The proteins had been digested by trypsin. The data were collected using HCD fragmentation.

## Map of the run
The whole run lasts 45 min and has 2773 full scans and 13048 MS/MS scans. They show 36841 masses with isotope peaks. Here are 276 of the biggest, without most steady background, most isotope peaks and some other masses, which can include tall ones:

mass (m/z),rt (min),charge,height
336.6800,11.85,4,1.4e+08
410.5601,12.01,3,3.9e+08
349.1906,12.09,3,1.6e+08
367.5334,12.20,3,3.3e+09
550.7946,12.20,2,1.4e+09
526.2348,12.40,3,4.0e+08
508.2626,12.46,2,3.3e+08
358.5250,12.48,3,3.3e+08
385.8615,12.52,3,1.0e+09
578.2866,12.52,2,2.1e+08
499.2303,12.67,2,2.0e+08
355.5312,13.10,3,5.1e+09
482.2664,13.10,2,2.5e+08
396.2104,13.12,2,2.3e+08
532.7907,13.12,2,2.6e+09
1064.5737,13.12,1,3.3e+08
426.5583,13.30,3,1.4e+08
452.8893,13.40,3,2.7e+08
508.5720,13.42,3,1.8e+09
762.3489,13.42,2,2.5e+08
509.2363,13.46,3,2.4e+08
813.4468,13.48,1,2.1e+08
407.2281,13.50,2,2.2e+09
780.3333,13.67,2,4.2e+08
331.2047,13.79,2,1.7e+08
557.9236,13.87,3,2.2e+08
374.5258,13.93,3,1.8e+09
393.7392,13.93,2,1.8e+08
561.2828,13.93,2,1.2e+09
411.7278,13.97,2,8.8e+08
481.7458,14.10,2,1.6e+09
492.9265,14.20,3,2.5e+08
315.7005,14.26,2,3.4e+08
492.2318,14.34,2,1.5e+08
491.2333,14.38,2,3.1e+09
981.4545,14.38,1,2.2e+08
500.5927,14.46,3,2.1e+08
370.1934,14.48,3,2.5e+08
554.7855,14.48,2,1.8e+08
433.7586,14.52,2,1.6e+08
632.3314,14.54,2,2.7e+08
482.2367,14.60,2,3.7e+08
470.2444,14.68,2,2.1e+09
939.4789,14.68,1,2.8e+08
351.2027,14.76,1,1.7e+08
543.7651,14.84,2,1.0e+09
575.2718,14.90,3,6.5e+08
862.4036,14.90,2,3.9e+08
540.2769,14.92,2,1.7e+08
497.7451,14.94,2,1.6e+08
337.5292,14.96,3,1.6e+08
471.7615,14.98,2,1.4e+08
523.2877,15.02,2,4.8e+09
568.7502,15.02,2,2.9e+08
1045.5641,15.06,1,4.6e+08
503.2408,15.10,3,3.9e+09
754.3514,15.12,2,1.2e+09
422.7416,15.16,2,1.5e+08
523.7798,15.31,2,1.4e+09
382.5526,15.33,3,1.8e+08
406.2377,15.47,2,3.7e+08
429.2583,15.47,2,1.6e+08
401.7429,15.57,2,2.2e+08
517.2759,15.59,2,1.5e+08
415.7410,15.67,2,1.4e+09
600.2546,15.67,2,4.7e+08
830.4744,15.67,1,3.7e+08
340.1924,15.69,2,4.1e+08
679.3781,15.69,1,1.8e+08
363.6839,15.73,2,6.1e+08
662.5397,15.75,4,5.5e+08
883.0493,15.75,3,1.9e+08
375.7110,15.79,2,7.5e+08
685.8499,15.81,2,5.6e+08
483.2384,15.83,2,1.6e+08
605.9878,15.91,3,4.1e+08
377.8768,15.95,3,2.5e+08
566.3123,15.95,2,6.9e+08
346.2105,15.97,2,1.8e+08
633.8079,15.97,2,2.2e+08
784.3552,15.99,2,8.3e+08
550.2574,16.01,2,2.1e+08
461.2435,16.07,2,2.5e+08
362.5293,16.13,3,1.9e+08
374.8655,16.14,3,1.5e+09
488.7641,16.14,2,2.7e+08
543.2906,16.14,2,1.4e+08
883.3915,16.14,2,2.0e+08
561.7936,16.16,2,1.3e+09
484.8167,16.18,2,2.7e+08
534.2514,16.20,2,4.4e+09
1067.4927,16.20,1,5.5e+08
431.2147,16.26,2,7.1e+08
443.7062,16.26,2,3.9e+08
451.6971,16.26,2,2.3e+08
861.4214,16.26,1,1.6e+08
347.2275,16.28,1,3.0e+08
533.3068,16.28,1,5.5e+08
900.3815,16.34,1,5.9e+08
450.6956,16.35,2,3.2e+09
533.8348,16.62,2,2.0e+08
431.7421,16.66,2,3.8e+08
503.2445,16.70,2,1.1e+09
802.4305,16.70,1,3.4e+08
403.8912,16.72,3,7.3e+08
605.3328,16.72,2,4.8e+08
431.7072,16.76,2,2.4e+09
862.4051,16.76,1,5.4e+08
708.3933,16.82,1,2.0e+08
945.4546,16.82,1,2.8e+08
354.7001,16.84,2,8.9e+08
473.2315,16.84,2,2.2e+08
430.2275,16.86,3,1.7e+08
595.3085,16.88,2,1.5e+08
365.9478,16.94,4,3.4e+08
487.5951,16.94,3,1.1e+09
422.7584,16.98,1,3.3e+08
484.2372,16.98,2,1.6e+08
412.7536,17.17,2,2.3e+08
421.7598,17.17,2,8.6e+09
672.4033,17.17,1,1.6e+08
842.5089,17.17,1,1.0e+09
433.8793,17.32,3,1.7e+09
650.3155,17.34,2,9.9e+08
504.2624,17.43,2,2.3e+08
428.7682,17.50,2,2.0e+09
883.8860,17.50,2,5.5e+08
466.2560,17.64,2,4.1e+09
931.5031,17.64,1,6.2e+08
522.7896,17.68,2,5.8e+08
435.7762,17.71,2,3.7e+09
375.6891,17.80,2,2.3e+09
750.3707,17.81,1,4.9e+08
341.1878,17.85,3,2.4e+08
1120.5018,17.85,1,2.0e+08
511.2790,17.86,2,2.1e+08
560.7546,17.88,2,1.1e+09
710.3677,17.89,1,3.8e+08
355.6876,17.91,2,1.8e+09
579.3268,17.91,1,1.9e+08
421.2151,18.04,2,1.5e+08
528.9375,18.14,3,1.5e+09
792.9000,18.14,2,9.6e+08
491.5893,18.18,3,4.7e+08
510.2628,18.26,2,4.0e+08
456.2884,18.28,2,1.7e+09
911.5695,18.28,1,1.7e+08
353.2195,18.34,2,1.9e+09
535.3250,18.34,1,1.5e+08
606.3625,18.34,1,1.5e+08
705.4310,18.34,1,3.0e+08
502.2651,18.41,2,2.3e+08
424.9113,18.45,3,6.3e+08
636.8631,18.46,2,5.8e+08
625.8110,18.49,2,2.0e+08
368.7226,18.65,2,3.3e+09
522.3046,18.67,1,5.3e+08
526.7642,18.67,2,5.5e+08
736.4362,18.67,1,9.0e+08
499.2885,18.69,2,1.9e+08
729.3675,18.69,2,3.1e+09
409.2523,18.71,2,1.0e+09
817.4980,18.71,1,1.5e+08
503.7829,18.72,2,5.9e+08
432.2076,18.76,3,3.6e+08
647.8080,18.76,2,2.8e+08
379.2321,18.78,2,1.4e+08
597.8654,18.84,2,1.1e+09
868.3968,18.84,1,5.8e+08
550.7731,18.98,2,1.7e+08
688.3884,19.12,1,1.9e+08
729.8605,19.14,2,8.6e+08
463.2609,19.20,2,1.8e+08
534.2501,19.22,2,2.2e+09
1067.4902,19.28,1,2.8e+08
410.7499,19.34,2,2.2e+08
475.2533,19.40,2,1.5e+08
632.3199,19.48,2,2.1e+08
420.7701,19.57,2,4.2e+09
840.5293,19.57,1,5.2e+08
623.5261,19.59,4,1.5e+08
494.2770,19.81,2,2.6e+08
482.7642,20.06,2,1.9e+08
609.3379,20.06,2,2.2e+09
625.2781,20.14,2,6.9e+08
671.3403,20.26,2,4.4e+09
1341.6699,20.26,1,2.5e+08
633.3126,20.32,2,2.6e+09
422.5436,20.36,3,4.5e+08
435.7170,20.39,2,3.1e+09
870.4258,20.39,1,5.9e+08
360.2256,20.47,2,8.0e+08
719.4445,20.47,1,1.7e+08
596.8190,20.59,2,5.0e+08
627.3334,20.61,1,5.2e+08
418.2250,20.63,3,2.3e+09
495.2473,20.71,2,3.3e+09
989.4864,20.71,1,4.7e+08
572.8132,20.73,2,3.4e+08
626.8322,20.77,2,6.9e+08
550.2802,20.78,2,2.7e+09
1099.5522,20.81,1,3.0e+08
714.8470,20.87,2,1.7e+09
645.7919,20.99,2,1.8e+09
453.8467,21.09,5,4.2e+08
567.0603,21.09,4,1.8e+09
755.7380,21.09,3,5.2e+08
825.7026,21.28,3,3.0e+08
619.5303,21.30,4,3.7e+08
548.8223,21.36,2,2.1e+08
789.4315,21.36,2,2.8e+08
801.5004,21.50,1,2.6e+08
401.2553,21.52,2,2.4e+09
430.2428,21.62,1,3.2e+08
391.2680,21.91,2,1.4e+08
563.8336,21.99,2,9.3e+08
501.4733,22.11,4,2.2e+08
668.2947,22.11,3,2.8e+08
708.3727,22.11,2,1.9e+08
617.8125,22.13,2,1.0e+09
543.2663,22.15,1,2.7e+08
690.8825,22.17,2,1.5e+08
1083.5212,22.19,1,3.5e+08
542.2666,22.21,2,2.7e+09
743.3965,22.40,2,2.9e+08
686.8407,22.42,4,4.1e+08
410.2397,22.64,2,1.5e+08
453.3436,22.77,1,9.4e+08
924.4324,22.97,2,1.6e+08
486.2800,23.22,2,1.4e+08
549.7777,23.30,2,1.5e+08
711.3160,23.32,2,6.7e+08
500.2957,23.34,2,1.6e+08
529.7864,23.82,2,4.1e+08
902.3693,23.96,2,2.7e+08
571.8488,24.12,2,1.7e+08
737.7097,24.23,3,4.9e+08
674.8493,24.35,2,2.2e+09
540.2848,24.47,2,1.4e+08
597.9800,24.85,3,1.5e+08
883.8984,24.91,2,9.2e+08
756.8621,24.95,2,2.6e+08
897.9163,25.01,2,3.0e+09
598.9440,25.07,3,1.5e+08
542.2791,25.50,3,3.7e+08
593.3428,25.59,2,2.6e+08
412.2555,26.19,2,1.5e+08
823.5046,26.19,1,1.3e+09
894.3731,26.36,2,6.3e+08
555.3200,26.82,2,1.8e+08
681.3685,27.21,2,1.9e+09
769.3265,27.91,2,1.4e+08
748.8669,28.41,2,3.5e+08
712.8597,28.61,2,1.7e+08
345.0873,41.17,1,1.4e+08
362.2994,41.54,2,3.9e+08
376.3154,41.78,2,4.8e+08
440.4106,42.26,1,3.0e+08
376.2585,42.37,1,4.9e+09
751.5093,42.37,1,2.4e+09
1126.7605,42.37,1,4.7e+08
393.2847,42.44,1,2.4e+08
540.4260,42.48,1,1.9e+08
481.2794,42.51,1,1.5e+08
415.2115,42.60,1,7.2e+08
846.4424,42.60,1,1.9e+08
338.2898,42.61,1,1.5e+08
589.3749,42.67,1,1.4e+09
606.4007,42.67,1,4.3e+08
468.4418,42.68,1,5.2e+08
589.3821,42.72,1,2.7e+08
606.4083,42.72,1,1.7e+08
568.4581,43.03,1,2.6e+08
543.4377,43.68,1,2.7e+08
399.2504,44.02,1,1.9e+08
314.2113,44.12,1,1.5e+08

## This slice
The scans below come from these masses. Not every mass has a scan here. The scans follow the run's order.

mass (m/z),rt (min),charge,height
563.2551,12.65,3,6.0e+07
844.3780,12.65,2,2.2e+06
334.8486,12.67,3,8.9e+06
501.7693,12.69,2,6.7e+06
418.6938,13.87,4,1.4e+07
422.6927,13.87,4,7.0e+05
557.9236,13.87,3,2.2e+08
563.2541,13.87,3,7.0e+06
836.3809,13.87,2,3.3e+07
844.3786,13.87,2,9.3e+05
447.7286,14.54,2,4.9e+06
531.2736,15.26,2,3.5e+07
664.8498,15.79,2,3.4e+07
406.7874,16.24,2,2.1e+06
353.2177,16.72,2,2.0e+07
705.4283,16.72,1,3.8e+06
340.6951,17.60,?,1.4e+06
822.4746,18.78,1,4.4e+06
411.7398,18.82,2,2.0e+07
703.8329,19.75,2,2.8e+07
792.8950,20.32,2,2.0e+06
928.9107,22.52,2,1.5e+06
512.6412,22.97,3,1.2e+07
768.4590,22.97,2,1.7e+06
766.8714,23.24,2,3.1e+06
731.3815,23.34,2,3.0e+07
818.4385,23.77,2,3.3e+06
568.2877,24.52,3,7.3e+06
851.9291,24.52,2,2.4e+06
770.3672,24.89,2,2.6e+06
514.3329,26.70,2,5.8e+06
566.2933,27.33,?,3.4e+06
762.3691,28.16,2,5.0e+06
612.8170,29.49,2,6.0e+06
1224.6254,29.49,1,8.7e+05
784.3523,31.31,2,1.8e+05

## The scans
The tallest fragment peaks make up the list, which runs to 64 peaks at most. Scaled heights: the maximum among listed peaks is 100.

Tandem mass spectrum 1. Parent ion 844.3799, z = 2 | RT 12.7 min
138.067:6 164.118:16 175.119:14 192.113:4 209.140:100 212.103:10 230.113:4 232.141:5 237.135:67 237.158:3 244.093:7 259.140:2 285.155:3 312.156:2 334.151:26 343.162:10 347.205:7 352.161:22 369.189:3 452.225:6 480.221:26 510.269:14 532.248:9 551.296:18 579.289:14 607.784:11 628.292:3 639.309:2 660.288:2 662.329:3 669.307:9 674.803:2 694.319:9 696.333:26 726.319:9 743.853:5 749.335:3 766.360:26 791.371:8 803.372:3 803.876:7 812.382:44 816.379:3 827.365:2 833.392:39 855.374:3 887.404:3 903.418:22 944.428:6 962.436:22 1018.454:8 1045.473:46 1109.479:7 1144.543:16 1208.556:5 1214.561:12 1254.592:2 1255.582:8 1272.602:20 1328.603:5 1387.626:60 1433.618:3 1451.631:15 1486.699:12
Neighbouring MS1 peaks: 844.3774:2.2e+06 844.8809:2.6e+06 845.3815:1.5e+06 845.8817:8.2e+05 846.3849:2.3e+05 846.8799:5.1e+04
Possible identities:
1. HVDQVM(ox)EHGEYATR (0.99)
Assignments:
| m/z | ion |
|---|---|
| 175.119 | y1 |
| 347.205 | y3 |
| 510.269 | y4 |
| 639.309 | y5 |
| 696.333 | y6 |
| 833.392 | y7 |
| 962.436 | y8 |
| 1109.479 | y9 |
| 1451.631 | y12 |
| 237.135 | b2 |
| 352.161 | b3 |
| 480.221 | b4 |
| 579.289 | b5 |
| 726.319 | b6 |
| 855.374 | b7 |
| 259.140 | y2-NH3 |
| 944.428 | y8-H2O |
| 1045.473 | y9-CH4SO |
| 1144.543 | y10-CH4SO |
| 1272.602 | y11-CH4SO |
| 660.288 | y11-NH3++ |
| 1387.626 | y12-CH4SO |
| 1433.618 | y12-H2O |
| 1486.699 | y13-CH4SO |
| 334.151 | b3-H2O |
| 662.329 | b6-CH4SO |
| 791.371 | b7-CH4SO |
| 209.140 | a2 |
| 452.225 | a4 |
| 551.296 | a5 |
| 812.382 | precursor-CH4SO++ |
| 244.093 | int DQ |
| 343.162 | int VDQ |

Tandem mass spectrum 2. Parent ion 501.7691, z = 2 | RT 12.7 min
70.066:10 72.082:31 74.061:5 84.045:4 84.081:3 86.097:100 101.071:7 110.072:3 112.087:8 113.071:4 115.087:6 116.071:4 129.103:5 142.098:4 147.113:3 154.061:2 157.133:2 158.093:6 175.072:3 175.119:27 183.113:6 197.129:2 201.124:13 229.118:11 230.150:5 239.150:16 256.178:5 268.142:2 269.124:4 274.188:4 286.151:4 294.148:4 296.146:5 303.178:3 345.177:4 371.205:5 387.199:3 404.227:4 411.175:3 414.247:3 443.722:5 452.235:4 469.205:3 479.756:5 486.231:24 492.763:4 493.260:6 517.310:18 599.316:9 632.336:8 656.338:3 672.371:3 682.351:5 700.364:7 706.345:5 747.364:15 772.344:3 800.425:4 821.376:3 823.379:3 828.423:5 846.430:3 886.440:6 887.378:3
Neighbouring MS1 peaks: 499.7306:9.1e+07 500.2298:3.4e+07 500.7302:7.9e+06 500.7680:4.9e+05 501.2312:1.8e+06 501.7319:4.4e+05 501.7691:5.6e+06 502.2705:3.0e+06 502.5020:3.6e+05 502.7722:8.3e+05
Possible identities:
1. VRDDLTQR (0.99)
Assignments:
| m/z | ion |
|---|---|
| 175.119 | y1 |
| 303.178 | y2 |
| 404.227 | y3 |
| 517.310 | y4 |
| 632.336 | y5 |
| 747.364 | y6 |
| 452.235 | y7++ |
| 256.178 | b2 |
| 371.205 | b3 |
| 486.231 | b4 |
| 599.316 | b5 |
| 700.364 | b6 |
| 828.423 | b7 |
| 158.093 | y1-NH3 |
| 286.151 | y2-NH3 |
| 387.199 | y3-NH3 |
| 886.440 | y7-NH3 |
| 443.722 | y7-NH3++ |
| 239.150 | b2-NH3 |
| 469.205 | b4-NH3 |
| 682.351 | b6-H2O |
| 672.371 | a6 |
| 800.425 | a7 |
| 492.763 | precursor-H2O++ |
| 493.260 | precursor-NH3++ |
| 201.124 | int DL-CO |
| 229.118 | int DL |
| 72.082 | immonium V |
| 74.061 | immonium T |
| 84.045 | immonium Q-NH3 |
| 86.097 | immonium L/I |
| 101.071 | immonium Q |
| 112.087 | immonium R-NH3 |

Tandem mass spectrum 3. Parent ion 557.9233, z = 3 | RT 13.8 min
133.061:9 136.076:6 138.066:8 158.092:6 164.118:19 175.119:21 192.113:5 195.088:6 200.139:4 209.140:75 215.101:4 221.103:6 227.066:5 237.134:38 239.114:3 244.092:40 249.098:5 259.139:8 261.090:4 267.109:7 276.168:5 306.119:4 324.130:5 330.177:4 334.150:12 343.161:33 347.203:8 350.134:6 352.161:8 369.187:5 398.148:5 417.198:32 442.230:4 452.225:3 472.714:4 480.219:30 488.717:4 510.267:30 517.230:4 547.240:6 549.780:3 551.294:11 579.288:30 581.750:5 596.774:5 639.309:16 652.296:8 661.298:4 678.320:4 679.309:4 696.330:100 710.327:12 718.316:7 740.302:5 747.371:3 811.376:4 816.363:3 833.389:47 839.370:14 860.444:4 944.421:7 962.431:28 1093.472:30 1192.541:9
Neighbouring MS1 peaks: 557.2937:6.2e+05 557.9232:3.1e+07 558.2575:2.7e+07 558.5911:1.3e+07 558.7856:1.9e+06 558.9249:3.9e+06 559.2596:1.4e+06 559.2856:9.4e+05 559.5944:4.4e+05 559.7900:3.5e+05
Relative to scan 1, this peptide measures about 16.00 Da lighter. Shared peaks include scan 1's b5, y1, y3, y4, y5, y6, y7 and y8. Shifted by that mass: scan 1's b6 to 710.327, b7 to 839.370, y9 to 1093.472.
Possible identities:
1. HVDQVMEHGEYATR (0.99)
Assignments:
| m/z | ion |
|---|---|
| 175.119 | y1 |
| 276.168 | y2 |
| 347.203 | y3 |
| 510.267 | y4 |
| 639.309 | y5 |
| 696.330 | y6 |
| 833.389 | y7 |
| 417.198 | y7++ |
| 962.431 | y8 |
| 1093.472 | y9 |
| 547.240 | y9++ |
| 1192.541 | y10 |
| 596.774 | y10++ |
| 718.316 | y12++ |
| 237.134 | b2 |
| 352.161 | b3 |
| 480.219 | b4 |
| 579.288 | b5 |
| 710.327 | b6 |
| 839.370 | b7 |
| 488.717 | b8++ |
| 517.230 | b9++ |
| 581.750 | b10++ |
| 158.092 | y1-NH3 |
| 259.139 | y2-NH3 |
| 330.177 | y3-NH3 |
| 678.320 | y6-H2O |
| 679.309 | y6-NH3 |
| 816.363 | y7-NH3 |
| 944.421 | y8-H2O |
| 472.714 | y8-H2O++ |
| 652.296 | y11-NH3++ |
| 334.150 | b3-H2O |
| 209.140 | a2 |
| 452.225 | a4 |
| 551.294 | a5 |
| 811.376 | a7 |
| 195.088 | int HG |
| 215.101 | int VD |
| 239.114 | int EH-CO |
| 244.092 | int DQ |
| 249.098 | int EH-H2O |
| 261.090 | int ME |
| 267.109 | int EH |
| 306.119 | int EHG-H2O |
| 324.130 | int EHG |
| 343.161 | int VDQ |
| 350.134 | int GEY |
| 398.148 | int MEH |
| 442.230 | int VDQV |
| 136.076 | immonium Y |

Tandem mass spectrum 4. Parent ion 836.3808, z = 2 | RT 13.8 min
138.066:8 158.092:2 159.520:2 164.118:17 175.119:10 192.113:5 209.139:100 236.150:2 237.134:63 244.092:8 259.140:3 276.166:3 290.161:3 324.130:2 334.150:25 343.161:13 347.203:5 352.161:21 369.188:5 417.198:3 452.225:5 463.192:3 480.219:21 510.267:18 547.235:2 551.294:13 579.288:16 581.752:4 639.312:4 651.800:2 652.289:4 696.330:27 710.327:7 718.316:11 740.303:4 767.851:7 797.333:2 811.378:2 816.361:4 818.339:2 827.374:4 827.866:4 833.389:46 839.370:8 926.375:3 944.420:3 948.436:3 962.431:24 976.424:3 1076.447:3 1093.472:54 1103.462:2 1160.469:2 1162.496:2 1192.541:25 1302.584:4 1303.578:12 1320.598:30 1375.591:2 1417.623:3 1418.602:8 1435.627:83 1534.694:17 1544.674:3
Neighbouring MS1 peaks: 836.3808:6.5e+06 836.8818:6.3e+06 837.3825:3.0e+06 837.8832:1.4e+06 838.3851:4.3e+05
The same neutral mass as scan 3, in a different charge state and at about the same time. Shared peaks include that scan's y6, y7, y7++, y8, y9, y9++, y10 and y12++.
Possible identities:
1. HVDQVMEHGEYATR (0.99)
Assignments:
| m/z | ion |
|---|---|
| 175.119 | y1 |
| 276.166 | y2 |
| 347.203 | y3 |
| 510.267 | y4 |
| 639.312 | y5 |
| 696.330 | y6 |
| 833.389 | y7 |
| 417.198 | y7++ |
| 962.431 | y8 |
| 1093.472 | y9 |
| 547.235 | y9++ |
| 1192.541 | y10 |
| 1320.598 | y11 |
| 1435.627 | y12 |
| 718.316 | y12++ |
| 1534.694 | y13 |
| 767.851 | y13++ |
| 237.134 | b2 |
| 352.161 | b3 |
| 480.219 | b4 |
| 579.288 | b5 |
| 710.327 | b6 |
| 839.370 | b7 |
| 976.424 | b8 |
| 1162.496 | b10 |
| 581.752 | b10++ |
| 158.092 | y1-NH3 |
| 259.140 | y2-NH3 |
| 816.361 | y7-NH3 |
| 944.420 | y8-H2O |
| 1076.447 | y9-NH3 |
| 1302.584 | y11-H2O |
| 1303.578 | y11-NH3 |
| 651.800 | y11-H2O++ |
| 652.289 | y11-NH3++ |
| 1417.623 | y12-H2O |
| 1418.602 | y12-NH3 |
| 334.150 | b3-H2O |
| 463.192 | b4-NH3 |
| 209.139 | a2 |
| 452.225 | a4 |
| 551.294 | a5 |
| 811.378 | a7 |
| 948.436 | a8 |
| 827.374 | precursor-H2O++ |
| 827.866 | precursor-NH3++ |
| 244.092 | int DQ |
| 324.130 | int EHG |
| 343.161 | int VDQ |

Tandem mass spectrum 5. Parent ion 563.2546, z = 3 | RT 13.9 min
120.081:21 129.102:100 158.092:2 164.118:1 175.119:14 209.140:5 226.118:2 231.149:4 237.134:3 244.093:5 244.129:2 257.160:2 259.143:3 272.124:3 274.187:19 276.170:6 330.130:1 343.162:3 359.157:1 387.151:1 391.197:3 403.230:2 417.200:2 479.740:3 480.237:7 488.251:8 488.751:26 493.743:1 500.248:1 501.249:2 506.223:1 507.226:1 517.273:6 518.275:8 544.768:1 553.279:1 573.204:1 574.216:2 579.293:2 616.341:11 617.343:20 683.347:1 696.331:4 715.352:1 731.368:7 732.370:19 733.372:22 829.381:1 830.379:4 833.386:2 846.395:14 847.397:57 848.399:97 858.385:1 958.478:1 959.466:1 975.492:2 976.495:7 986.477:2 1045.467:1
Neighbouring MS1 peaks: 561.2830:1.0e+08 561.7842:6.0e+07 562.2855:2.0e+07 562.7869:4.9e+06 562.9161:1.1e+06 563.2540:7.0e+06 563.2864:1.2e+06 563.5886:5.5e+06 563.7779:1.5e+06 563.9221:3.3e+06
The same neutral mass as scan 1, at another charge. Recurring here: that scan's b2, b5, y1, y6 and y7.
Possible identities:
1. HVDQVM(ox)EHGEYATR (0.90)
Assignments:
| m/z | ion |
|---|---|
| 175.119 | y1 |
| 276.170 | y2 |
| 696.331 | y6 |
| 833.386 | y7 |
| 417.200 | y7++ |
| 237.134 | b2 |
| 579.293 | b5 |
| 158.092 | y1-NH3 |
| 259.143 | y2-NH3 |
| 1045.467 | y9-CH4SO |
| 209.140 | a2 |

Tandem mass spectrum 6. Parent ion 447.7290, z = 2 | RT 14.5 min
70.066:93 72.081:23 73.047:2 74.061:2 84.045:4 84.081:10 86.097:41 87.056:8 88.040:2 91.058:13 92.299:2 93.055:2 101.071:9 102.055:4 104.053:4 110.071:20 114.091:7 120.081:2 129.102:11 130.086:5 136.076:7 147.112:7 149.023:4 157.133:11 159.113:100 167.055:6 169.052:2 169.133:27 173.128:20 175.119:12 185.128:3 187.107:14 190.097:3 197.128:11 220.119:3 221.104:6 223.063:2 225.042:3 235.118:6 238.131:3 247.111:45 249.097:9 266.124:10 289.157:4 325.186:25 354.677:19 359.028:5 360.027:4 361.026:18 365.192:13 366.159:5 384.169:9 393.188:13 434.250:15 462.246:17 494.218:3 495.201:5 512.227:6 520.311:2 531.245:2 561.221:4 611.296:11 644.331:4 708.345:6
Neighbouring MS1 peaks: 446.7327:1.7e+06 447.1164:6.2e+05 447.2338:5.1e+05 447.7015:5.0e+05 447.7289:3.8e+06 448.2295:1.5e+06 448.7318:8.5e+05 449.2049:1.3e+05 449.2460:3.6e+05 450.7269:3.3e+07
Possible identities:
1. SVPVQHPM (0.99)
Assignments:
| m/z | ion |
|---|---|
| 247.111 | y2 |
| 384.169 | y3 |
| 512.227 | y4 |
| 611.296 | y5 |
| 708.345 | y6 |
| 354.677 | y6++ |
| 187.107 | b2 |
| 366.159 | y3-H2O |
| 494.218 | y4-H2O |
| 495.201 | y4-NH3 |
| 159.113 | a2 |
| 169.133 | int VP-CO |
| 197.128 | int VP |
| 235.118 | int HP |
| 238.131 | int QH-CO |
| 266.124 | int QH |
| 325.186 | int PVQ |
| 365.192 | int VQH |
| 462.246 | int PVQH |
| 70.066 | immonium P |
| 72.081 | immonium V |
| 84.045 | immonium Q-NH3 |
| 101.071 | immonium Q |
| 104.053 | immonium M |
| 110.071 | immonium H |

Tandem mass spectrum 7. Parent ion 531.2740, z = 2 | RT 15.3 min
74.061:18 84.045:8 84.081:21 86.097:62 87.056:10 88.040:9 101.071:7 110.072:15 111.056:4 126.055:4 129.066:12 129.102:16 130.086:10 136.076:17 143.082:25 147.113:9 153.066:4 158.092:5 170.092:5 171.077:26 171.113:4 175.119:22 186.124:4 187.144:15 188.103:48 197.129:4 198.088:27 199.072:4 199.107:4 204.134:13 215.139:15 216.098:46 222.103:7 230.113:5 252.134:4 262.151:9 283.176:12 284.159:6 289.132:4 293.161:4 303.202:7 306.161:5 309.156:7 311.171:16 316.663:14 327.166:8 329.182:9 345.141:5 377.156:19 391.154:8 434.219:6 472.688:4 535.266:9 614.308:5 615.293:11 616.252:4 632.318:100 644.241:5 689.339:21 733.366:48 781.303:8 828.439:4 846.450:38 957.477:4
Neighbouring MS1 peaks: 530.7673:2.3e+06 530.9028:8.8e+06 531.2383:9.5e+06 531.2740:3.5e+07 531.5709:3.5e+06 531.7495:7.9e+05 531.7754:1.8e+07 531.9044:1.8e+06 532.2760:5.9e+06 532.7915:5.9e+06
Possible identities:
1. NTLTPTQMR (0.99)
Assignments:
| m/z | ion |
|---|---|
| 175.119 | y1 |
| 306.161 | y2 |
| 434.219 | y3 |
| 535.266 | y4 |
| 632.318 | y5 |
| 316.663 | y5++ |
| 733.366 | y6 |
| 846.450 | y7 |
| 216.098 | b2 |
| 329.182 | b3 |
| 158.092 | y1-NH3 |
| 289.132 | y2-NH3 |
| 614.308 | y5-H2O |
| 615.293 | y5-NH3 |
| 828.439 | y7-H2O |
| 198.088 | b2-H2O |
| 199.072 | b2-NH3 |
| 311.171 | b3-H2O |
| 87.056 | a1 |
| 188.103 | a2 |
| 171.113 | int TP-CO |
| 187.144 | int TL-CO |
| 197.129 | int TL-H2O |
| 199.107 | int TP |
| 215.139 | int TL |
| 230.113 | int TQ |
| 309.156 | int PTQ-H2O |
| 327.166 | int PTQ |
| 74.061 | immonium T |
| 84.045 | immonium Q-NH3 |
| 86.097 | immonium L/I |
| 101.071 | immonium Q |

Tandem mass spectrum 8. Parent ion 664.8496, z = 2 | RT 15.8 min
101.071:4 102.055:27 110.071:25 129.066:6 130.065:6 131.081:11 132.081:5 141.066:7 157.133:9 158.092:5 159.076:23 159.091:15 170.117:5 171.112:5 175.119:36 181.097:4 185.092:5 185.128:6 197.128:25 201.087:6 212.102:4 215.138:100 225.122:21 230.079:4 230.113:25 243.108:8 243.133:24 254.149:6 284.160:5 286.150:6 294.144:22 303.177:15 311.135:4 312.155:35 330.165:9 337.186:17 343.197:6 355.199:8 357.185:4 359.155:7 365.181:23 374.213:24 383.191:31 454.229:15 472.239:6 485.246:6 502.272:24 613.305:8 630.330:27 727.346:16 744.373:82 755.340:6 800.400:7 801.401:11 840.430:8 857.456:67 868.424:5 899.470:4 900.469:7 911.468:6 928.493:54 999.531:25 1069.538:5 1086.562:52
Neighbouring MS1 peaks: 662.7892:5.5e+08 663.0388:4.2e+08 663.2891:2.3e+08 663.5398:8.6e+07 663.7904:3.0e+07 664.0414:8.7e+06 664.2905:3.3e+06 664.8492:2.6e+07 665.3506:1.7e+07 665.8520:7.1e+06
Possible identities:
1. ELSAALNQQAQR (0.99)
Assignments:
| m/z | ion |
|---|---|
| 175.119 | y1 |
| 303.177 | y2 |
| 374.213 | y3 |
| 502.272 | y4 |
| 630.330 | y5 |
| 744.373 | y6 |
| 857.456 | y7 |
| 928.493 | y8 |
| 999.531 | y9 |
| 1086.562 | y10 |
| 243.133 | b2 |
| 330.165 | b3 |
| 472.239 | b5 |
| 158.092 | y1-NH3 |
| 286.150 | y2-NH3 |
| 357.185 | y3-NH3 |
| 485.246 | y4-NH3 |
| 613.305 | y5-NH3 |
| 727.346 | y6-NH3 |
| 840.430 | y7-NH3 |
| 911.468 | y8-NH3 |
| 1069.538 | y10-NH3 |
| 225.122 | b2-H2O |
| 312.155 | b3-H2O |
| 383.191 | b4-H2O |
| 454.229 | b5-H2O |
| 102.055 | a1 |
| 215.138 | a2 |
| 131.081 | int SA-CO |
| 141.066 | int SA-H2O |
| 157.133 | int AL-CO |
| 159.076 | int SA |
| 185.128 | int AL |
| 212.102 | int SAA-H2O |
| 230.113 | int SAA |
| 243.108 | int NQ |
| 343.197 | int LSAA |
| 101.071 | immonium Q |

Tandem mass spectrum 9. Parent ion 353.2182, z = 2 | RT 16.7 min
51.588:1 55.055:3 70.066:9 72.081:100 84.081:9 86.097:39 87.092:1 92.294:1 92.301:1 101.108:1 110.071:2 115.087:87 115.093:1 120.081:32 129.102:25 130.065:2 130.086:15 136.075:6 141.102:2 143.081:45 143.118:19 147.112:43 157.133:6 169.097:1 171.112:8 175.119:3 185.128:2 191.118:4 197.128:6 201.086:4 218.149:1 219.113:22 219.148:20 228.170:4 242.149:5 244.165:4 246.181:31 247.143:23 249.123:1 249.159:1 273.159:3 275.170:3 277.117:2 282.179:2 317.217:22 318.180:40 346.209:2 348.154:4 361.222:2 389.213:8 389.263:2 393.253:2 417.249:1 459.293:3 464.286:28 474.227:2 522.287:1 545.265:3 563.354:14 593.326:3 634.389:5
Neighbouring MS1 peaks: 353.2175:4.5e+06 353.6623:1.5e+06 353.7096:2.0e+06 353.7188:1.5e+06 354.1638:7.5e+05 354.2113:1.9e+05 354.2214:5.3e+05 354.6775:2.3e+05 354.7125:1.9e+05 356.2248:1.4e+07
Possible identities:
1. AAVFAVK (0.99)
Assignments:
| m/z | ion |
|---|---|
| 147.112 | y1 |
| 246.181 | y2 |
| 317.217 | y3 |
| 464.286 | y4 |
| 563.354 | y5 |
| 282.179 | y5++ |
| 634.389 | y6 |
| 143.081 | b2 |
| 242.149 | b3 |
| 389.213 | b4 |
| 129.102 | y1-H2O |
| 130.086 | y1-NH3 |
| 228.170 | y2-H2O |
| 115.087 | a2 |
| 361.222 | a4 |
| 143.118 | int AV-CO |
| 171.112 | int AV |
| 191.118 | int FA-CO |
| 219.113 | int FA |
| 219.148 | int VF-CO |
| 247.143 | int VF |
| 318.180 | int AVF |
| 417.249 | int VFAV |
| 72.081 | immonium V |
| 84.081 | immonium K-NH3 |
| 101.108 | immonium K |
| 120.081 | immonium F |

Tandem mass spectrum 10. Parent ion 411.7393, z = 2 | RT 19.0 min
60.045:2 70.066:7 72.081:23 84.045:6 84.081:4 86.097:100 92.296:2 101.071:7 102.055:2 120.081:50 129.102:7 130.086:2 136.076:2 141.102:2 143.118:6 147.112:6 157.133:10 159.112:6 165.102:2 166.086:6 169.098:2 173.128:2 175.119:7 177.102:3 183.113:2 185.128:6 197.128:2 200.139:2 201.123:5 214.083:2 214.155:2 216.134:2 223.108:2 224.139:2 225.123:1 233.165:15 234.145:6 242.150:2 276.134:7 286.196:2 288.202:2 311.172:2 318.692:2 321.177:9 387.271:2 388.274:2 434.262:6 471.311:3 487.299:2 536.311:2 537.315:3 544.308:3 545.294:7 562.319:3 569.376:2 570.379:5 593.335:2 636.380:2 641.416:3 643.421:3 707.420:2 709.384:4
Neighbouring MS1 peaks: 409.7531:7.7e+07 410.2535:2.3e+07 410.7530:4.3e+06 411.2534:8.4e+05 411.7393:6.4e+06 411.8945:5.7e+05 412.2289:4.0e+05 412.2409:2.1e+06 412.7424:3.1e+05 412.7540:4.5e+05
Possible identities:
1. LFQLSSK (0.99)
Assignments:
| m/z | ion |
|---|---|
| 147.112 | y1 |
| 234.145 | y2 |
| 321.177 | y3 |
| 434.262 | y4 |
| 562.319 | y5 |
| 709.384 | y6 |
| 129.102 | y1-H2O |
| 130.086 | y1-NH3 |
| 216.134 | y2-H2O |
| 544.308 | y5-H2O |
| 545.294 | y5-NH3 |
| 233.165 | a2 |
| 173.128 | int LS-CO |
| 183.113 | int LS-H2O |
| 201.123 | int LS |
| 214.155 | int QL-CO |
| 242.150 | int QL |
| 276.134 | int FQ |
| 60.045 | immonium S |
| 84.045 | immonium Q-NH3 |
| 84.081 | immonium K-NH3 |
| 86.097 | immonium L/I |
| 101.071 | immonium Q |
| 120.081 | immonium F |

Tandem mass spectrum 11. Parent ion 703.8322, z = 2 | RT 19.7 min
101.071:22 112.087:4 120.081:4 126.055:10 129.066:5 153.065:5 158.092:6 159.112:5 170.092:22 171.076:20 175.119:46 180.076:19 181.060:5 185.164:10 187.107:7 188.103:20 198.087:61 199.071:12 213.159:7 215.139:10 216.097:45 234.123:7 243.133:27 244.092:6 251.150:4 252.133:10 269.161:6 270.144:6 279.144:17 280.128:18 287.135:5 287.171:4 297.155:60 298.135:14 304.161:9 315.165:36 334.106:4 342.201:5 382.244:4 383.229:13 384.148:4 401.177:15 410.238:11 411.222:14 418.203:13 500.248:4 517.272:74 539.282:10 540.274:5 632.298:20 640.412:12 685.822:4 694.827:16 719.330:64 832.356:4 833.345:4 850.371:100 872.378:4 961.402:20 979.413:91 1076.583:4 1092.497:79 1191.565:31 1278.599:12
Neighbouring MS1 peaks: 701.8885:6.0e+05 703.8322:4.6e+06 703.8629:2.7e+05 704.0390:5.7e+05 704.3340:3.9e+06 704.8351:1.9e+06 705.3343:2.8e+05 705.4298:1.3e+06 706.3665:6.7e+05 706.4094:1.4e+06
Possible identities:
1. QSVLEMSDVNER (0.99)
Assignments:
| m/z | ion |
|---|---|
| 175.119 | y1 |
| 304.161 | y2 |
| 418.203 | y3 |
| 517.272 | y4 |
| 632.298 | y5 |
| 719.330 | y6 |
| 850.371 | y7 |
| 979.413 | y8 |
| 1092.497 | y9 |
| 1191.565 | y10 |
| 1278.599 | y11 |
| 216.097 | b2 |
| 315.165 | b3 |
| 158.092 | y1-NH3 |
| 287.135 | y2-NH3 |
| 401.177 | y3-NH3 |
| 500.248 | y4-NH3 |
| 832.356 | y7-H2O |
| 833.345 | y7-NH3 |
| 961.402 | y8-H2O |
| 198.087 | b2-H2O |
| 199.071 | b2-NH3 |
| 297.155 | b3-H2O |
| 410.238 | b4-H2O |
| 411.222 | b4-NH3 |
| 539.282 | b5-H2O |
| 872.378 | b8-H2O |
| 101.071 | a1 |
| 188.103 | a2 |
| 287.171 | a3 |
| 694.827 | precursor-H2O++ |
| 159.112 | int SV-CO |
| 185.164 | int VL-CO |
| 187.107 | int SV |
| 213.159 | int VL |
| 215.139 | int LE-CO |
| 243.133 | int LE |
| 244.092 | int NE |
| 334.106 | int MSD |
| 342.201 | int VLE |
| 112.087 | immonium R-NH3 |

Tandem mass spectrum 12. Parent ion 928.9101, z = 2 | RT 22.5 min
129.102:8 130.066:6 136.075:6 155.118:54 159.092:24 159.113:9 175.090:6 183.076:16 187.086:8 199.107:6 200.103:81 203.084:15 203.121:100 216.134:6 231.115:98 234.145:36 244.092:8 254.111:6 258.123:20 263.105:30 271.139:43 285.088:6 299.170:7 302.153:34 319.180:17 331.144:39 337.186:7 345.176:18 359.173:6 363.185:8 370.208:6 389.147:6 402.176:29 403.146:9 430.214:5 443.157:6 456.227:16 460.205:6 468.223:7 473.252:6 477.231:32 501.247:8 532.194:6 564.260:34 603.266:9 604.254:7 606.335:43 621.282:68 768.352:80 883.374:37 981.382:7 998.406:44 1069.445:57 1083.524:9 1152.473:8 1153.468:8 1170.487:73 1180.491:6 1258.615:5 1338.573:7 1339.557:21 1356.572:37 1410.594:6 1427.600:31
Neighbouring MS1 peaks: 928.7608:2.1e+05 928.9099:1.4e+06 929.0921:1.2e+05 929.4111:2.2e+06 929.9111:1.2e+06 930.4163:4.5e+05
Possible identities:
1. VMAQAWTADDFGSNESK (0.99)
Assignments:
| m/z | ion |
|---|---|
| 234.145 | y2 |
| 363.185 | y3 |
| 477.231 | y4 |
| 564.260 | y5 |
| 621.282 | y6 |
| 768.352 | y7 |
| 883.374 | y8 |
| 998.406 | y9 |
| 1069.445 | y10 |
| 1170.487 | y11 |
| 1356.572 | y12 |
| 1427.600 | y13 |
| 231.115 | b2 |
| 302.153 | b3 |
| 430.214 | b4 |
| 501.247 | b5 |
| 129.102 | y1-H2O |
| 216.134 | y2-H2O |
| 345.176 | y3-H2O |
| 460.205 | y4-NH3 |
| 603.266 | y6-H2O |
| 604.254 | y6-NH3 |
| 981.382 | y9-NH3 |
| 1152.473 | y11-H2O |
| 1153.468 | y11-NH3 |
| 1338.573 | y12-H2O |
| 1339.557 | y12-NH3 |
| 1410.594 | y13-NH3 |
| 203.121 | a2 |
| 473.252 | a5 |
| 175.090 | int MA-CO |
| 200.103 | int AQ |
| 203.084 | int MA |
| 244.092 | int NE |
| 258.123 | int AW |
| 271.139 | int AQA |
| 331.144 | int MAQ |
| 359.173 | int AWT |
| 403.146 | int TADD |
| 159.092 | immonium W |

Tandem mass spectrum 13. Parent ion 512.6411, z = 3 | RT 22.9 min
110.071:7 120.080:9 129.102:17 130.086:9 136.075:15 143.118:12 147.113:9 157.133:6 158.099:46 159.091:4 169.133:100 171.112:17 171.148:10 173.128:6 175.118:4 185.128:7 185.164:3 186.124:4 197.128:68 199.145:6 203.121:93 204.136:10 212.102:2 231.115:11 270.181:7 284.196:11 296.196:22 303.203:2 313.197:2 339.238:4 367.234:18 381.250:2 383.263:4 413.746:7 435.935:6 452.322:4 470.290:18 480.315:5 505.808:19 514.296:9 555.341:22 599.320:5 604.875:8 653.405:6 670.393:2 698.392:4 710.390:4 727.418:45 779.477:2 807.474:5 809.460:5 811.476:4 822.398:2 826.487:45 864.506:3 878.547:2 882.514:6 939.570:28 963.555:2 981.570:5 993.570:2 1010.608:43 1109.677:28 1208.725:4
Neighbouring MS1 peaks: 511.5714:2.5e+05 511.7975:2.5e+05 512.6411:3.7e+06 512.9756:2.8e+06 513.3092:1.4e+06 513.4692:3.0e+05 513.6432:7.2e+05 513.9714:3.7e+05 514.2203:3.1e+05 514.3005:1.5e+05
Possible identities:
1. MVPVVALVGRPNVGK (0.99)
Assignments:
| m/z | ion |
|---|---|
| 147.113 | y1 |
| 204.136 | y2 |
| 303.203 | y3 |
| 514.296 | y5 |
| 670.393 | y6 |
| 727.418 | y7 |
| 826.487 | y8 |
| 413.746 | y8++ |
| 939.570 | y9 |
| 470.290 | y9++ |
| 1010.608 | y10 |
| 505.808 | y10++ |
| 1109.677 | y11 |
| 555.341 | y11++ |
| 604.875 | y12++ |
| 653.405 | y13++ |
| 435.935 | y13+++ |
| 231.115 | b2 |
| 129.102 | y1-H2O |
| 130.086 | y1-NH3 |
| 186.124 | y2-H2O |
| 710.390 | y7-NH3 |
| 809.460 | y8-NH3 |
| 203.121 | a2 |
| 143.118 | int VA-CO |
| 157.133 | int AL-CO |
| 169.133 | int VP-CO |
| 171.112 | int VA |
| 171.148 | int VV-CO |
| 185.128 | int AL |
| 197.128 | int VP |
| 199.145 | int VV |
| 212.102 | int PN |
| 270.181 | int VVA |
| 284.196 | int VAL |
| 296.196 | int VPV |
| 313.197 | int VGR |
| 367.234 | int PVVA |
| 383.263 | int VVAL |
| 480.315 | int PVVAL |

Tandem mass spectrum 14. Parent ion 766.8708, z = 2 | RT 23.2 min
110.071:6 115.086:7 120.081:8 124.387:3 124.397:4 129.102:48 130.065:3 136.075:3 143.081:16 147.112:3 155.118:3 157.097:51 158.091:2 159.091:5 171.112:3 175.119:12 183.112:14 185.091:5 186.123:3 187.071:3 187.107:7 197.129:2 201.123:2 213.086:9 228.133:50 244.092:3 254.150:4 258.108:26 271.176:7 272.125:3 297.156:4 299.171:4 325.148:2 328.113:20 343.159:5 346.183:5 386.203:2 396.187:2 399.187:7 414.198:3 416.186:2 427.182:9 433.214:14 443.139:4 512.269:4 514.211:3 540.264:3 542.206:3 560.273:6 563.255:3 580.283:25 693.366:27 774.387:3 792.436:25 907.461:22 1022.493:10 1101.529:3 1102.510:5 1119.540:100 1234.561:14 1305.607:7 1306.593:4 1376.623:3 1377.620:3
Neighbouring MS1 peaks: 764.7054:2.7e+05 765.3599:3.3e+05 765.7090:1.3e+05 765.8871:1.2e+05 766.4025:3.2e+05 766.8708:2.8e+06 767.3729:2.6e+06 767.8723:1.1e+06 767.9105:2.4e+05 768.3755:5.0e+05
Possible identities:
1. GVAADPDDVLFSGNR (0.99)
Assignments:
| m/z | ion |
|---|---|
| 175.119 | y1 |
| 346.183 | y3 |
| 433.214 | y4 |
| 580.283 | y5 |
| 693.366 | y6 |
| 792.436 | y7 |
| 907.461 | y8 |
| 1022.493 | y9 |
| 1119.540 | y10 |
| 560.273 | y10++ |
| 1234.561 | y11 |
| 1305.607 | y12 |
| 157.097 | b2 |
| 228.133 | b3 |
| 299.171 | b4 |
| 414.198 | b5 |
| 158.091 | y1-NH3 |
| 416.186 | y4-NH3 |
| 563.255 | y5-NH3 |
| 1101.529 | y10-H2O |
| 1102.510 | y10-NH3 |
| 396.187 | b5-H2O |
| 129.102 | a2 |
| 271.176 | a4 |
| 386.203 | a5 |
| 115.086 | int AA-CO |
| 143.081 | int AA |
| 171.112 | int VA |
| 185.091 | int DP-CO |
| 187.071 | int AD |
| 213.086 | int DP |
| 258.108 | int AAD |
| 328.113 | int DPD |
| 427.182 | int PDDV |
| 443.139 | int DPDD |
| 540.264 | int PDDVL |
| 120.081 | immonium F |

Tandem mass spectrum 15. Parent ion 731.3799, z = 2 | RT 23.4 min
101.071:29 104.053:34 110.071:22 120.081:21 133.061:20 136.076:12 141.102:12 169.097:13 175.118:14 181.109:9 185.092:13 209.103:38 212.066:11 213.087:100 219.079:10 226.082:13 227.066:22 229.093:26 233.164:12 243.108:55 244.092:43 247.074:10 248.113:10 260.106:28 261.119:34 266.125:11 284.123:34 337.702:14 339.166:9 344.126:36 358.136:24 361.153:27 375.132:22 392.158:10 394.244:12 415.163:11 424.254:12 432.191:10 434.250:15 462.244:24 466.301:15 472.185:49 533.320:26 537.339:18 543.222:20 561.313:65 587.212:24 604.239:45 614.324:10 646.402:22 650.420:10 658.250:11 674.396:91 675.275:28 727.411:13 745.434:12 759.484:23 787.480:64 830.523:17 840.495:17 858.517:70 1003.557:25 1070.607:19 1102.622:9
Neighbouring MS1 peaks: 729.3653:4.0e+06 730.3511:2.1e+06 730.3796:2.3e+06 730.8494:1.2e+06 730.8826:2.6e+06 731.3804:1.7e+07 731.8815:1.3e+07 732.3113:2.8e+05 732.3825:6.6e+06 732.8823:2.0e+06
Possible identities:
1. HAGPVVLIAPDMQN (0.99)
Assignments:
| m/z | ion |
|---|---|
| 133.061 | y1 |
| 261.119 | y2 |
| 392.158 | y3 |
| 604.239 | y5 |
| 675.275 | y6 |
| 209.103 | b2 |
| 266.125 | b3 |
| 462.244 | b5 |
| 561.313 | b6 |
| 674.396 | b7 |
| 337.702 | b7++ |
| 787.480 | b8 |
| 394.244 | b8++ |
| 858.517 | b9 |
| 243.108 | y2-H2O |
| 244.092 | y2-NH3 |
| 375.132 | y3-NH3 |
| 587.212 | y5-NH3 |
| 658.250 | y6-NH3 |
| 248.113 | b3-H2O |
| 181.109 | a2 |
| 434.250 | a5 |
| 533.320 | a6 |
| 646.402 | a7 |
| 759.484 | a8 |
| 830.523 | a9 |
| 141.102 | int AP-CO |
| 169.097 | int AP |
| 185.092 | int PD-CO |
| 213.087 | int PD |
| 219.079 | int DM-CO |
| 247.074 | int DM |
| 260.106 | int MQ |
| 284.123 | int APD |
| 344.126 | int PDM |
| 415.163 | int APDM |
| 472.185 | int PDMQ |
| 101.071 | immonium Q |
| 104.053 | immonium M |
| 110.071 | immonium H |

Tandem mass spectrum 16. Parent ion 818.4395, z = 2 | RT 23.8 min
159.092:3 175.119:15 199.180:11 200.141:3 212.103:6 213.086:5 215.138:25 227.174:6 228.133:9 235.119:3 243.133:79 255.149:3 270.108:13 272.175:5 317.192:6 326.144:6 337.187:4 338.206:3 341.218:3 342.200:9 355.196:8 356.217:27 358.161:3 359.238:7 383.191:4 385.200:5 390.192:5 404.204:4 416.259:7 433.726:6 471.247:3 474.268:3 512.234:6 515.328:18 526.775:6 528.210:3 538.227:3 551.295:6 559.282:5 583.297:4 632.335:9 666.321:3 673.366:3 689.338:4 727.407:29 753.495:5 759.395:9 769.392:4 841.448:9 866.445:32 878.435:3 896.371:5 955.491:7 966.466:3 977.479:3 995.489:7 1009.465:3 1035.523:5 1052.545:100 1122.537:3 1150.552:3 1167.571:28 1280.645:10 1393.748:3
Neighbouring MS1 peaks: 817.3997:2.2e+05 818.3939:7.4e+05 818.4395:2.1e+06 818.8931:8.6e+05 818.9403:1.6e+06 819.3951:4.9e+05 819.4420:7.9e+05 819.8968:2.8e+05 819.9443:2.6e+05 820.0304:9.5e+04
Possible identities:
1. LELIDPNNPDVVAAR (0.99)
Assignments:
| m/z | ion |
|---|---|
| 175.119 | y1 |
| 317.192 | y3 |
| 416.259 | y4 |
| 515.328 | y5 |
| 727.407 | y7 |
| 841.448 | y8 |
| 955.491 | y9 |
| 1052.545 | y10 |
| 526.775 | y10++ |
| 1167.571 | y11 |
| 1280.645 | y12 |
| 1393.748 | y13 |
| 243.133 | b2 |
| 356.217 | b3 |
| 1035.523 | y10-NH3 |
| 1150.552 | y11-NH3 |
| 338.206 | b3-H2O |
| 215.138 | a2 |
| 199.180 | int LI-CO |
| 212.103 | int PN |
| 213.086 | int DP |
| 227.174 | int LI |
| 326.144 | int PNN |
| 341.218 | int VVAA |
| 342.200 | int LID |
| 538.227 | int PNNPD |

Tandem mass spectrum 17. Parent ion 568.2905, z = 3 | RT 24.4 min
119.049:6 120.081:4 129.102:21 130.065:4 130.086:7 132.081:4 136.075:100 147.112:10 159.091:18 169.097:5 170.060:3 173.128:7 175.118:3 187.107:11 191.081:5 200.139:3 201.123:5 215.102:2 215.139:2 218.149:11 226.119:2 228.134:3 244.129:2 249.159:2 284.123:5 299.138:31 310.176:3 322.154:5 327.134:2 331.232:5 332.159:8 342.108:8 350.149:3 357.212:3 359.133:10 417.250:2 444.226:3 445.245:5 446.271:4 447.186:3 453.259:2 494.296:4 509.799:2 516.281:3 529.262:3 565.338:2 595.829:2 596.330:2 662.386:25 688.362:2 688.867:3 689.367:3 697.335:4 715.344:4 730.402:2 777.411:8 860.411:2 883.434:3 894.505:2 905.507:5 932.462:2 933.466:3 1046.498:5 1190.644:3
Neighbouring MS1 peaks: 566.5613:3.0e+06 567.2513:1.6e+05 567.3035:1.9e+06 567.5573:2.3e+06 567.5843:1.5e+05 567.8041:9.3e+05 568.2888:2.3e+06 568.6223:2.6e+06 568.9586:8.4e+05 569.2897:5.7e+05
Possible identities:
1. YYWGDIKDPAYLAK (0.90)
Assignments:
| m/z | ion |
|---|---|
| 147.112 | y1 |
| 218.149 | y2 |
| 331.232 | y3 |
| 494.296 | y4 |
| 565.338 | y5 |
| 662.386 | y6 |
| 777.411 | y7 |
| 905.507 | y8 |
| 453.259 | y8++ |
| 509.799 | y9++ |
| 1190.644 | y11 |
| 595.829 | y11++ |
| 688.867 | y12++ |
| 327.134 | b2 |
| 129.102 | y1-H2O |
| 130.086 | y1-NH3 |
| 200.139 | y2-H2O |
| 201.123 | y2-NH3 |
| 299.138 | a2 |
| 169.097 | int PA |
| 244.129 | int KD |
| 284.123 | int DPA |
| 322.154 | int YW-CO |
| 332.159 | int PAY |
| 350.149 | int YW |
| 357.212 | int DIK |
| 359.133 | int WGD |
| 445.245 | int PAYL |
| 447.186 | int DPAY |
| 516.281 | int PAYLA |
| 136.075 | immonium Y |
| 159.091 | immonium W |
| 596.330 | y11++ M+1 |
| 689.367 | y12++ M+1 |

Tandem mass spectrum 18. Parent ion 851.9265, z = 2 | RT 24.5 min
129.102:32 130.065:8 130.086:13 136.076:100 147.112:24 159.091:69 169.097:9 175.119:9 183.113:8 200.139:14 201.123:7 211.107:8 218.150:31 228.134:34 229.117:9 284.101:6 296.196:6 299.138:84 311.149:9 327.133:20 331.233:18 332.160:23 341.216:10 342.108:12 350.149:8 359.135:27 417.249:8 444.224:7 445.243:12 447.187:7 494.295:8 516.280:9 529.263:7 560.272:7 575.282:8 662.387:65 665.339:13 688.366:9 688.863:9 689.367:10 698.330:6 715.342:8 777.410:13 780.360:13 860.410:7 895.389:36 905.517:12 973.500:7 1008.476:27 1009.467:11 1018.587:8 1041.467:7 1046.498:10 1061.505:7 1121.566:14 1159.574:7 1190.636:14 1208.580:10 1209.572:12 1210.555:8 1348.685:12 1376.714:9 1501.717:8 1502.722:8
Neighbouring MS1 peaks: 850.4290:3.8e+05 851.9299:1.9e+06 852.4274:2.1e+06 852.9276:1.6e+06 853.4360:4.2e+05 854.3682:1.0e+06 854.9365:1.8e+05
The same neutral mass as scan 17, in a different charge state and at about the same time. Recurring here: scan 17's y2, y3, y4, y6, y7, y8, y11 and y12++.
Possible identities:
1. YYWGDIKDPAYLAK (0.99)
Assignments:
| m/z | ion |
|---|---|
| 147.112 | y1 |
| 218.150 | y2 |
| 331.233 | y3 |
| 494.295 | y4 |
| 662.387 | y6 |
| 777.410 | y7 |
| 905.517 | y8 |
| 1018.587 | y9 |
| 1190.636 | y11 |
| 1376.714 | y12 |
| 688.863 | y12++ |
| 327.133 | b2 |
| 1041.467 | b8 |
| 129.102 | y1-H2O |
| 130.086 | y1-NH3 |
| 200.139 | y2-H2O |
| 201.123 | y2-NH3 |
| 299.138 | a2 |
| 169.097 | int PA |
| 229.117 | int DI |
| 332.160 | int PAY |
| 350.149 | int YW |
| 359.135 | int WGD |
| 445.243 | int PAYL |
| 447.187 | int DPAY |
| 516.280 | int PAYLA |
| 136.076 | immonium Y |
| 159.091 | immonium W |
| 689.367 | y12++ M+1 |

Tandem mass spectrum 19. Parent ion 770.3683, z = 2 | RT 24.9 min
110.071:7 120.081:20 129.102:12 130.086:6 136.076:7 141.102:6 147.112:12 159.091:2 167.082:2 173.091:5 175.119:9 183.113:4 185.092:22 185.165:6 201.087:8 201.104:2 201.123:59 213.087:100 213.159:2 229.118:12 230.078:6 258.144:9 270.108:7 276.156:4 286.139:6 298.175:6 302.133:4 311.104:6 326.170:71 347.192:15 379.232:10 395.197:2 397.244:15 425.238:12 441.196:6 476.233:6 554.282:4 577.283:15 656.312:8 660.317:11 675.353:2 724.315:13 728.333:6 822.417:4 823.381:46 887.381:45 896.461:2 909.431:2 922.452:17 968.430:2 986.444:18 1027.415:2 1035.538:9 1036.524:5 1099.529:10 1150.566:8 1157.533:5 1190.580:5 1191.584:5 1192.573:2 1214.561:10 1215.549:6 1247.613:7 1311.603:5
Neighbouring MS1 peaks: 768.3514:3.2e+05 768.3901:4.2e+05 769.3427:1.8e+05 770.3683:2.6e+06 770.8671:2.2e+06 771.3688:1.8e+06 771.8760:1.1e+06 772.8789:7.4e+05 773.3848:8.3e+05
Possible identities:
1. DLPDLVYM(ox)TEAEK (0.99)
Assignments:
| m/z | ion |
|---|---|
| 147.112 | y1 |
| 276.156 | y2 |
| 347.192 | y3 |
| 476.233 | y4 |
| 577.283 | y5 |
| 724.315 | y6 |
| 887.381 | y7 |
| 986.444 | y8 |
| 1099.529 | y9 |
| 1214.561 | y10 |
| 1311.603 | y11 |
| 656.312 | y11++ |
| 229.118 | b2 |
| 326.170 | b3 |
| 441.196 | b4 |
| 554.282 | b5 |
| 129.102 | y1-H2O |
| 130.086 | y1-NH3 |
| 258.144 | y2-H2O |
| 660.317 | y6-CH4SO |
| 823.381 | y7-CH4SO |
| 922.452 | y8-CH4SO |
| 968.430 | y8-H2O |
| 1035.538 | y9-CH4SO |
| 1150.566 | y10-CH4SO |
| 1247.613 | y11-CH4SO |
| 201.123 | a2 |
| 298.175 | a3 |
| 173.091 | int EA-CO |
| 185.092 | int PD-CO |
| 185.165 | int LV-CO |
| 201.087 | int EA |
| 213.087 | int PD |
| 213.159 | int LV |
| 302.133 | int TEA |
| 311.104 | int YM(ox) |
| 425.238 | int PDLV |
| 136.076 | immonium Y |

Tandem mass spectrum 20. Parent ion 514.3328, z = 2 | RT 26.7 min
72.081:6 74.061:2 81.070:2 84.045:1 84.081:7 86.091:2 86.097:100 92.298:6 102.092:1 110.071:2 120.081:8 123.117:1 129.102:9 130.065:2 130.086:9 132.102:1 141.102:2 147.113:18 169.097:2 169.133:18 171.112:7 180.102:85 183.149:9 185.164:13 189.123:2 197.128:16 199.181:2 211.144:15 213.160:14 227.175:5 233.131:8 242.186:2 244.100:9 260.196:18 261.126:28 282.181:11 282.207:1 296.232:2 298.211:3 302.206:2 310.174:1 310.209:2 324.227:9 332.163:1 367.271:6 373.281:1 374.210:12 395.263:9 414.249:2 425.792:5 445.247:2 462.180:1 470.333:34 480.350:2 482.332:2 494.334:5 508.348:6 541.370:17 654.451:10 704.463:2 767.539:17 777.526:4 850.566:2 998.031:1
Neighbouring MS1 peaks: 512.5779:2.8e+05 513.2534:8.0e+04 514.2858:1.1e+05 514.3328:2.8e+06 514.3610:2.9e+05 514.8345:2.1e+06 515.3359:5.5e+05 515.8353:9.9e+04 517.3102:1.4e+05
Possible identities:
1. LM(ox)LLAPIIK (0.99)
Assignments:
| m/z | ion |
|---|---|
| 147.113 | y1 |
| 260.196 | y2 |
| 373.281 | y3 |
| 470.333 | y4 |
| 541.370 | y5 |
| 654.451 | y6 |
| 767.539 | y7 |
| 261.126 | b2 |
| 374.210 | b3 |
| 129.102 | y1-H2O |
| 130.086 | y1-NH3 |
| 242.186 | y2-H2O |
| 197.128 | b2-CH4SO |
| 310.209 | b3-CH4SO |
| 494.334 | b5-CH4SO |
| 233.131 | a2 |
| 482.332 | precursor-CH4SO++ |
| 141.102 | int AP-CO |
| 169.097 | int AP |
| 183.149 | int PI-CO |
| 199.181 | int LL-CO |
| 211.144 | int PI |
| 227.175 | int LL |
| 282.181 | int LAP |
| 298.211 | int LLA |
| 324.227 | int PII |
| 395.263 | int LLAP |
| 445.247 | int M(ox)LLA |
| 84.081 | immonium K-NH3 |
| 86.097 | immonium L/I |

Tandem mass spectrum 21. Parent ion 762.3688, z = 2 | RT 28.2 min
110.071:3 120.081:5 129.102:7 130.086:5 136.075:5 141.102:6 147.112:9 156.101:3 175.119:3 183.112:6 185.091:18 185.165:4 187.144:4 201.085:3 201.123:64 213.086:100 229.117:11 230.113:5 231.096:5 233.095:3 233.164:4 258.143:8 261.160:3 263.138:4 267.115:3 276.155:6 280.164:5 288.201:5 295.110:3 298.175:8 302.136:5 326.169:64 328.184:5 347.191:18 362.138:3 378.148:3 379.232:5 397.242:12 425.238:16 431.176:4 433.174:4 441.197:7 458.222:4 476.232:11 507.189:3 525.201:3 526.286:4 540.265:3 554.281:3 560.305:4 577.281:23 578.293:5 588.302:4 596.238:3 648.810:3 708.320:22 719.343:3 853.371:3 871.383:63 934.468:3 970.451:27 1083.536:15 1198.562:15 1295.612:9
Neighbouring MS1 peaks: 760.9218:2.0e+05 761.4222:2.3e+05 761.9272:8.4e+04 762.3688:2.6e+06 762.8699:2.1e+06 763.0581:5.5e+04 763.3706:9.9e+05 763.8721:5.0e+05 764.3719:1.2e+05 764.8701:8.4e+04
Against scan 19, this peptide measures about 16.00 Da lighter. Shared peaks include scan 19's b3, b4, b5, y1, y2, y3, y4 and y5. Moved by the same mass: scan 19's y6 to 708.320, y7 to 871.383, y8 to 970.451, y9 to 1083.536, y10 to 1198.562.
Possible identities:
1. DLPDLVYMTEAEK (0.99)
Assignments:
| m/z | ion |
|---|---|
| 147.112 | y1 |
| 276.155 | y2 |
| 347.191 | y3 |
| 476.232 | y4 |
| 577.281 | y5 |
| 708.320 | y6 |
| 871.383 | y7 |
| 970.451 | y8 |
| 1083.536 | y9 |
| 1198.562 | y10 |
| 1295.612 | y11 |
| 229.117 | b2 |
| 326.169 | b3 |
| 441.197 | b4 |
| 554.281 | b5 |
| 129.102 | y1-H2O |
| 130.086 | y1-NH3 |
| 258.143 | y2-H2O |
| 458.222 | y4-H2O |
| 853.371 | y7-H2O |
| 201.123 | a2 |
| 298.175 | a3 |
| 526.286 | a5 |
| 185.091 | int PD-CO |
| 201.085 | int EA |
| 213.086 | int PD |
| 231.096 | int TE |
| 233.095 | int MT |
| 263.138 | int VY |
| 267.115 | int YM-CO |
| 295.110 | int YM |
| 302.136 | int TEA |
| 328.184 | int DLV |
| 362.138 | int MTE |
| 425.238 | int PDLV |
| 431.176 | int TEAE |
| 433.174 | int MTEA |
| 525.201 | int YMTE |
| 588.302 | int PDLVY |
| 719.343 | int PDLVYM |
| 136.075 | immonium Y |

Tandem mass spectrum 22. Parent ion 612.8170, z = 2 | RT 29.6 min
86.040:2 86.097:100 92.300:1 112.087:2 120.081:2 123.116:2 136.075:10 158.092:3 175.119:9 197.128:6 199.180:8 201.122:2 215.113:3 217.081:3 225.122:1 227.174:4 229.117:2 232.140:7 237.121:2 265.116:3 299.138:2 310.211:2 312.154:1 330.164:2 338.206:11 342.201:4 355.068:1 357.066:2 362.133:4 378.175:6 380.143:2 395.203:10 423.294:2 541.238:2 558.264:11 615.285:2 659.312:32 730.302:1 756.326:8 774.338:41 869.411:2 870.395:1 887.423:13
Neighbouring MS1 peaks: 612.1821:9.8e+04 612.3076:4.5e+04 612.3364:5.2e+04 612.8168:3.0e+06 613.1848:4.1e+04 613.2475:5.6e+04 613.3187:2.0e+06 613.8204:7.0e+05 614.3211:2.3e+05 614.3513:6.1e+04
Possible identities:
1. (pyro)-QILLDTYYGR (0.99)
Assignments:
| m/z | ion |
|---|---|
| 175.119 | y1 |
| 232.140 | y2 |
| 395.203 | y3 |
| 558.264 | y4 |
| 659.312 | y5 |
| 330.164 | y5++ |
| 774.338 | y6 |
| 887.423 | y7 |
| 225.122 | b2 |
| 338.206 | b3 |
| 158.092 | y1-NH3 |
| 215.113 | y2-NH3 |
| 378.175 | y3-NH3 |
| 541.238 | y4-NH3 |
| 756.326 | y6-H2O |
| 869.411 | y7-H2O |
| 870.395 | y7-NH3 |
| 197.128 | a2 |
| 310.211 | a3 |
| 199.180 | int IL-CO |
| 201.122 | int LD-CO |
| 217.081 | int DT |
| 227.174 | int IL |
| 229.117 | int LD |
| 237.121 | int TY-CO |
| 265.116 | int TY |
| 342.201 | int LLD |
| 362.133 | int DTY-H2O |
| 380.143 | int DTY |
| 86.097 | immonium L/I |
| 112.087 | immonium R-NH3 |
| 136.075 | immonium Y |

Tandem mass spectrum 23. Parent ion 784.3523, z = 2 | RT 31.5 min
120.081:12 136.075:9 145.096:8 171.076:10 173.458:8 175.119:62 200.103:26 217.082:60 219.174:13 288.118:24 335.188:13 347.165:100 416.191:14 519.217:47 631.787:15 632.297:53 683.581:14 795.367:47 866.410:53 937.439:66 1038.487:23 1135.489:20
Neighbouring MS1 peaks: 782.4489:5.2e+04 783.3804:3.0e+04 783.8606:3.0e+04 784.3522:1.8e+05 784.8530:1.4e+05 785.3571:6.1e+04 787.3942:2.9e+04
Possible identities: unidentified

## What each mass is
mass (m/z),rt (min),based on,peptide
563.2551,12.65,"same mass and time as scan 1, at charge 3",HVDQVM(ox)EHGEYATR
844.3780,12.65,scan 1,HVDQVM(ox)EHGEYATR
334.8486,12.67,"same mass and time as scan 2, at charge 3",VRDDLTQR
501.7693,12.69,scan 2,VRDDLTQR
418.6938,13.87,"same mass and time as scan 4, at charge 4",HVDQVMEHGEYATR
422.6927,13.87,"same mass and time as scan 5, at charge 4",HVDQVM(ox)EHGEYATR
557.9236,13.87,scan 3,HVDQVMEHGEYATR
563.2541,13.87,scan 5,HVDQVM(ox)EHGEYATR
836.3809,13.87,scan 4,HVDQVMEHGEYATR
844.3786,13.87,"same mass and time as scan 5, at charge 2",HVDQVM(ox)EHGEYATR
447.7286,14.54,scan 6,SVPVQHPM
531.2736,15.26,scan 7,NTLTPTQMR
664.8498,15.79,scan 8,ELSAALNQQAQR
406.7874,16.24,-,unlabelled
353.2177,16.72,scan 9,AAVFAVK
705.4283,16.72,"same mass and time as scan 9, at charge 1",AAVFAVK
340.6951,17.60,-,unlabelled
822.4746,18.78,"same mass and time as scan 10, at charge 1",LFQLSSK
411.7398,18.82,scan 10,LFQLSSK
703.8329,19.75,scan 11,QSVLEMSDVNER
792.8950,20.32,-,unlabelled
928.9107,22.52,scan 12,VMAQAWTADDFGSNESK
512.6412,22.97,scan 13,MVPVVALVGRPNVGK
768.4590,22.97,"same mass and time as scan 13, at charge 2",MVPVVALVGRPNVGK
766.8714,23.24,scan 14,GVAADPDDVLFSGNR
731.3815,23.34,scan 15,HAGPVVLIAPDMQN
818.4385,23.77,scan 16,LELIDPNNPDVVAAR
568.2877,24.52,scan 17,YYWGDIKDPAYLAK
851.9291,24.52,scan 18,YYWGDIKDPAYLAK
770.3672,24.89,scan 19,DLPDLVYM(ox)TEAEK
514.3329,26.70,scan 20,LM(ox)LLAPIIK
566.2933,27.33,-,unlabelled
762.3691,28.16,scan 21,DLPDLVYMTEAEK
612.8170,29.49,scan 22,(pyro)-QILLDTYYGR
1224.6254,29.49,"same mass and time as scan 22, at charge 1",(pyro)-QILLDTYYGR
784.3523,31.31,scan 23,unlabelled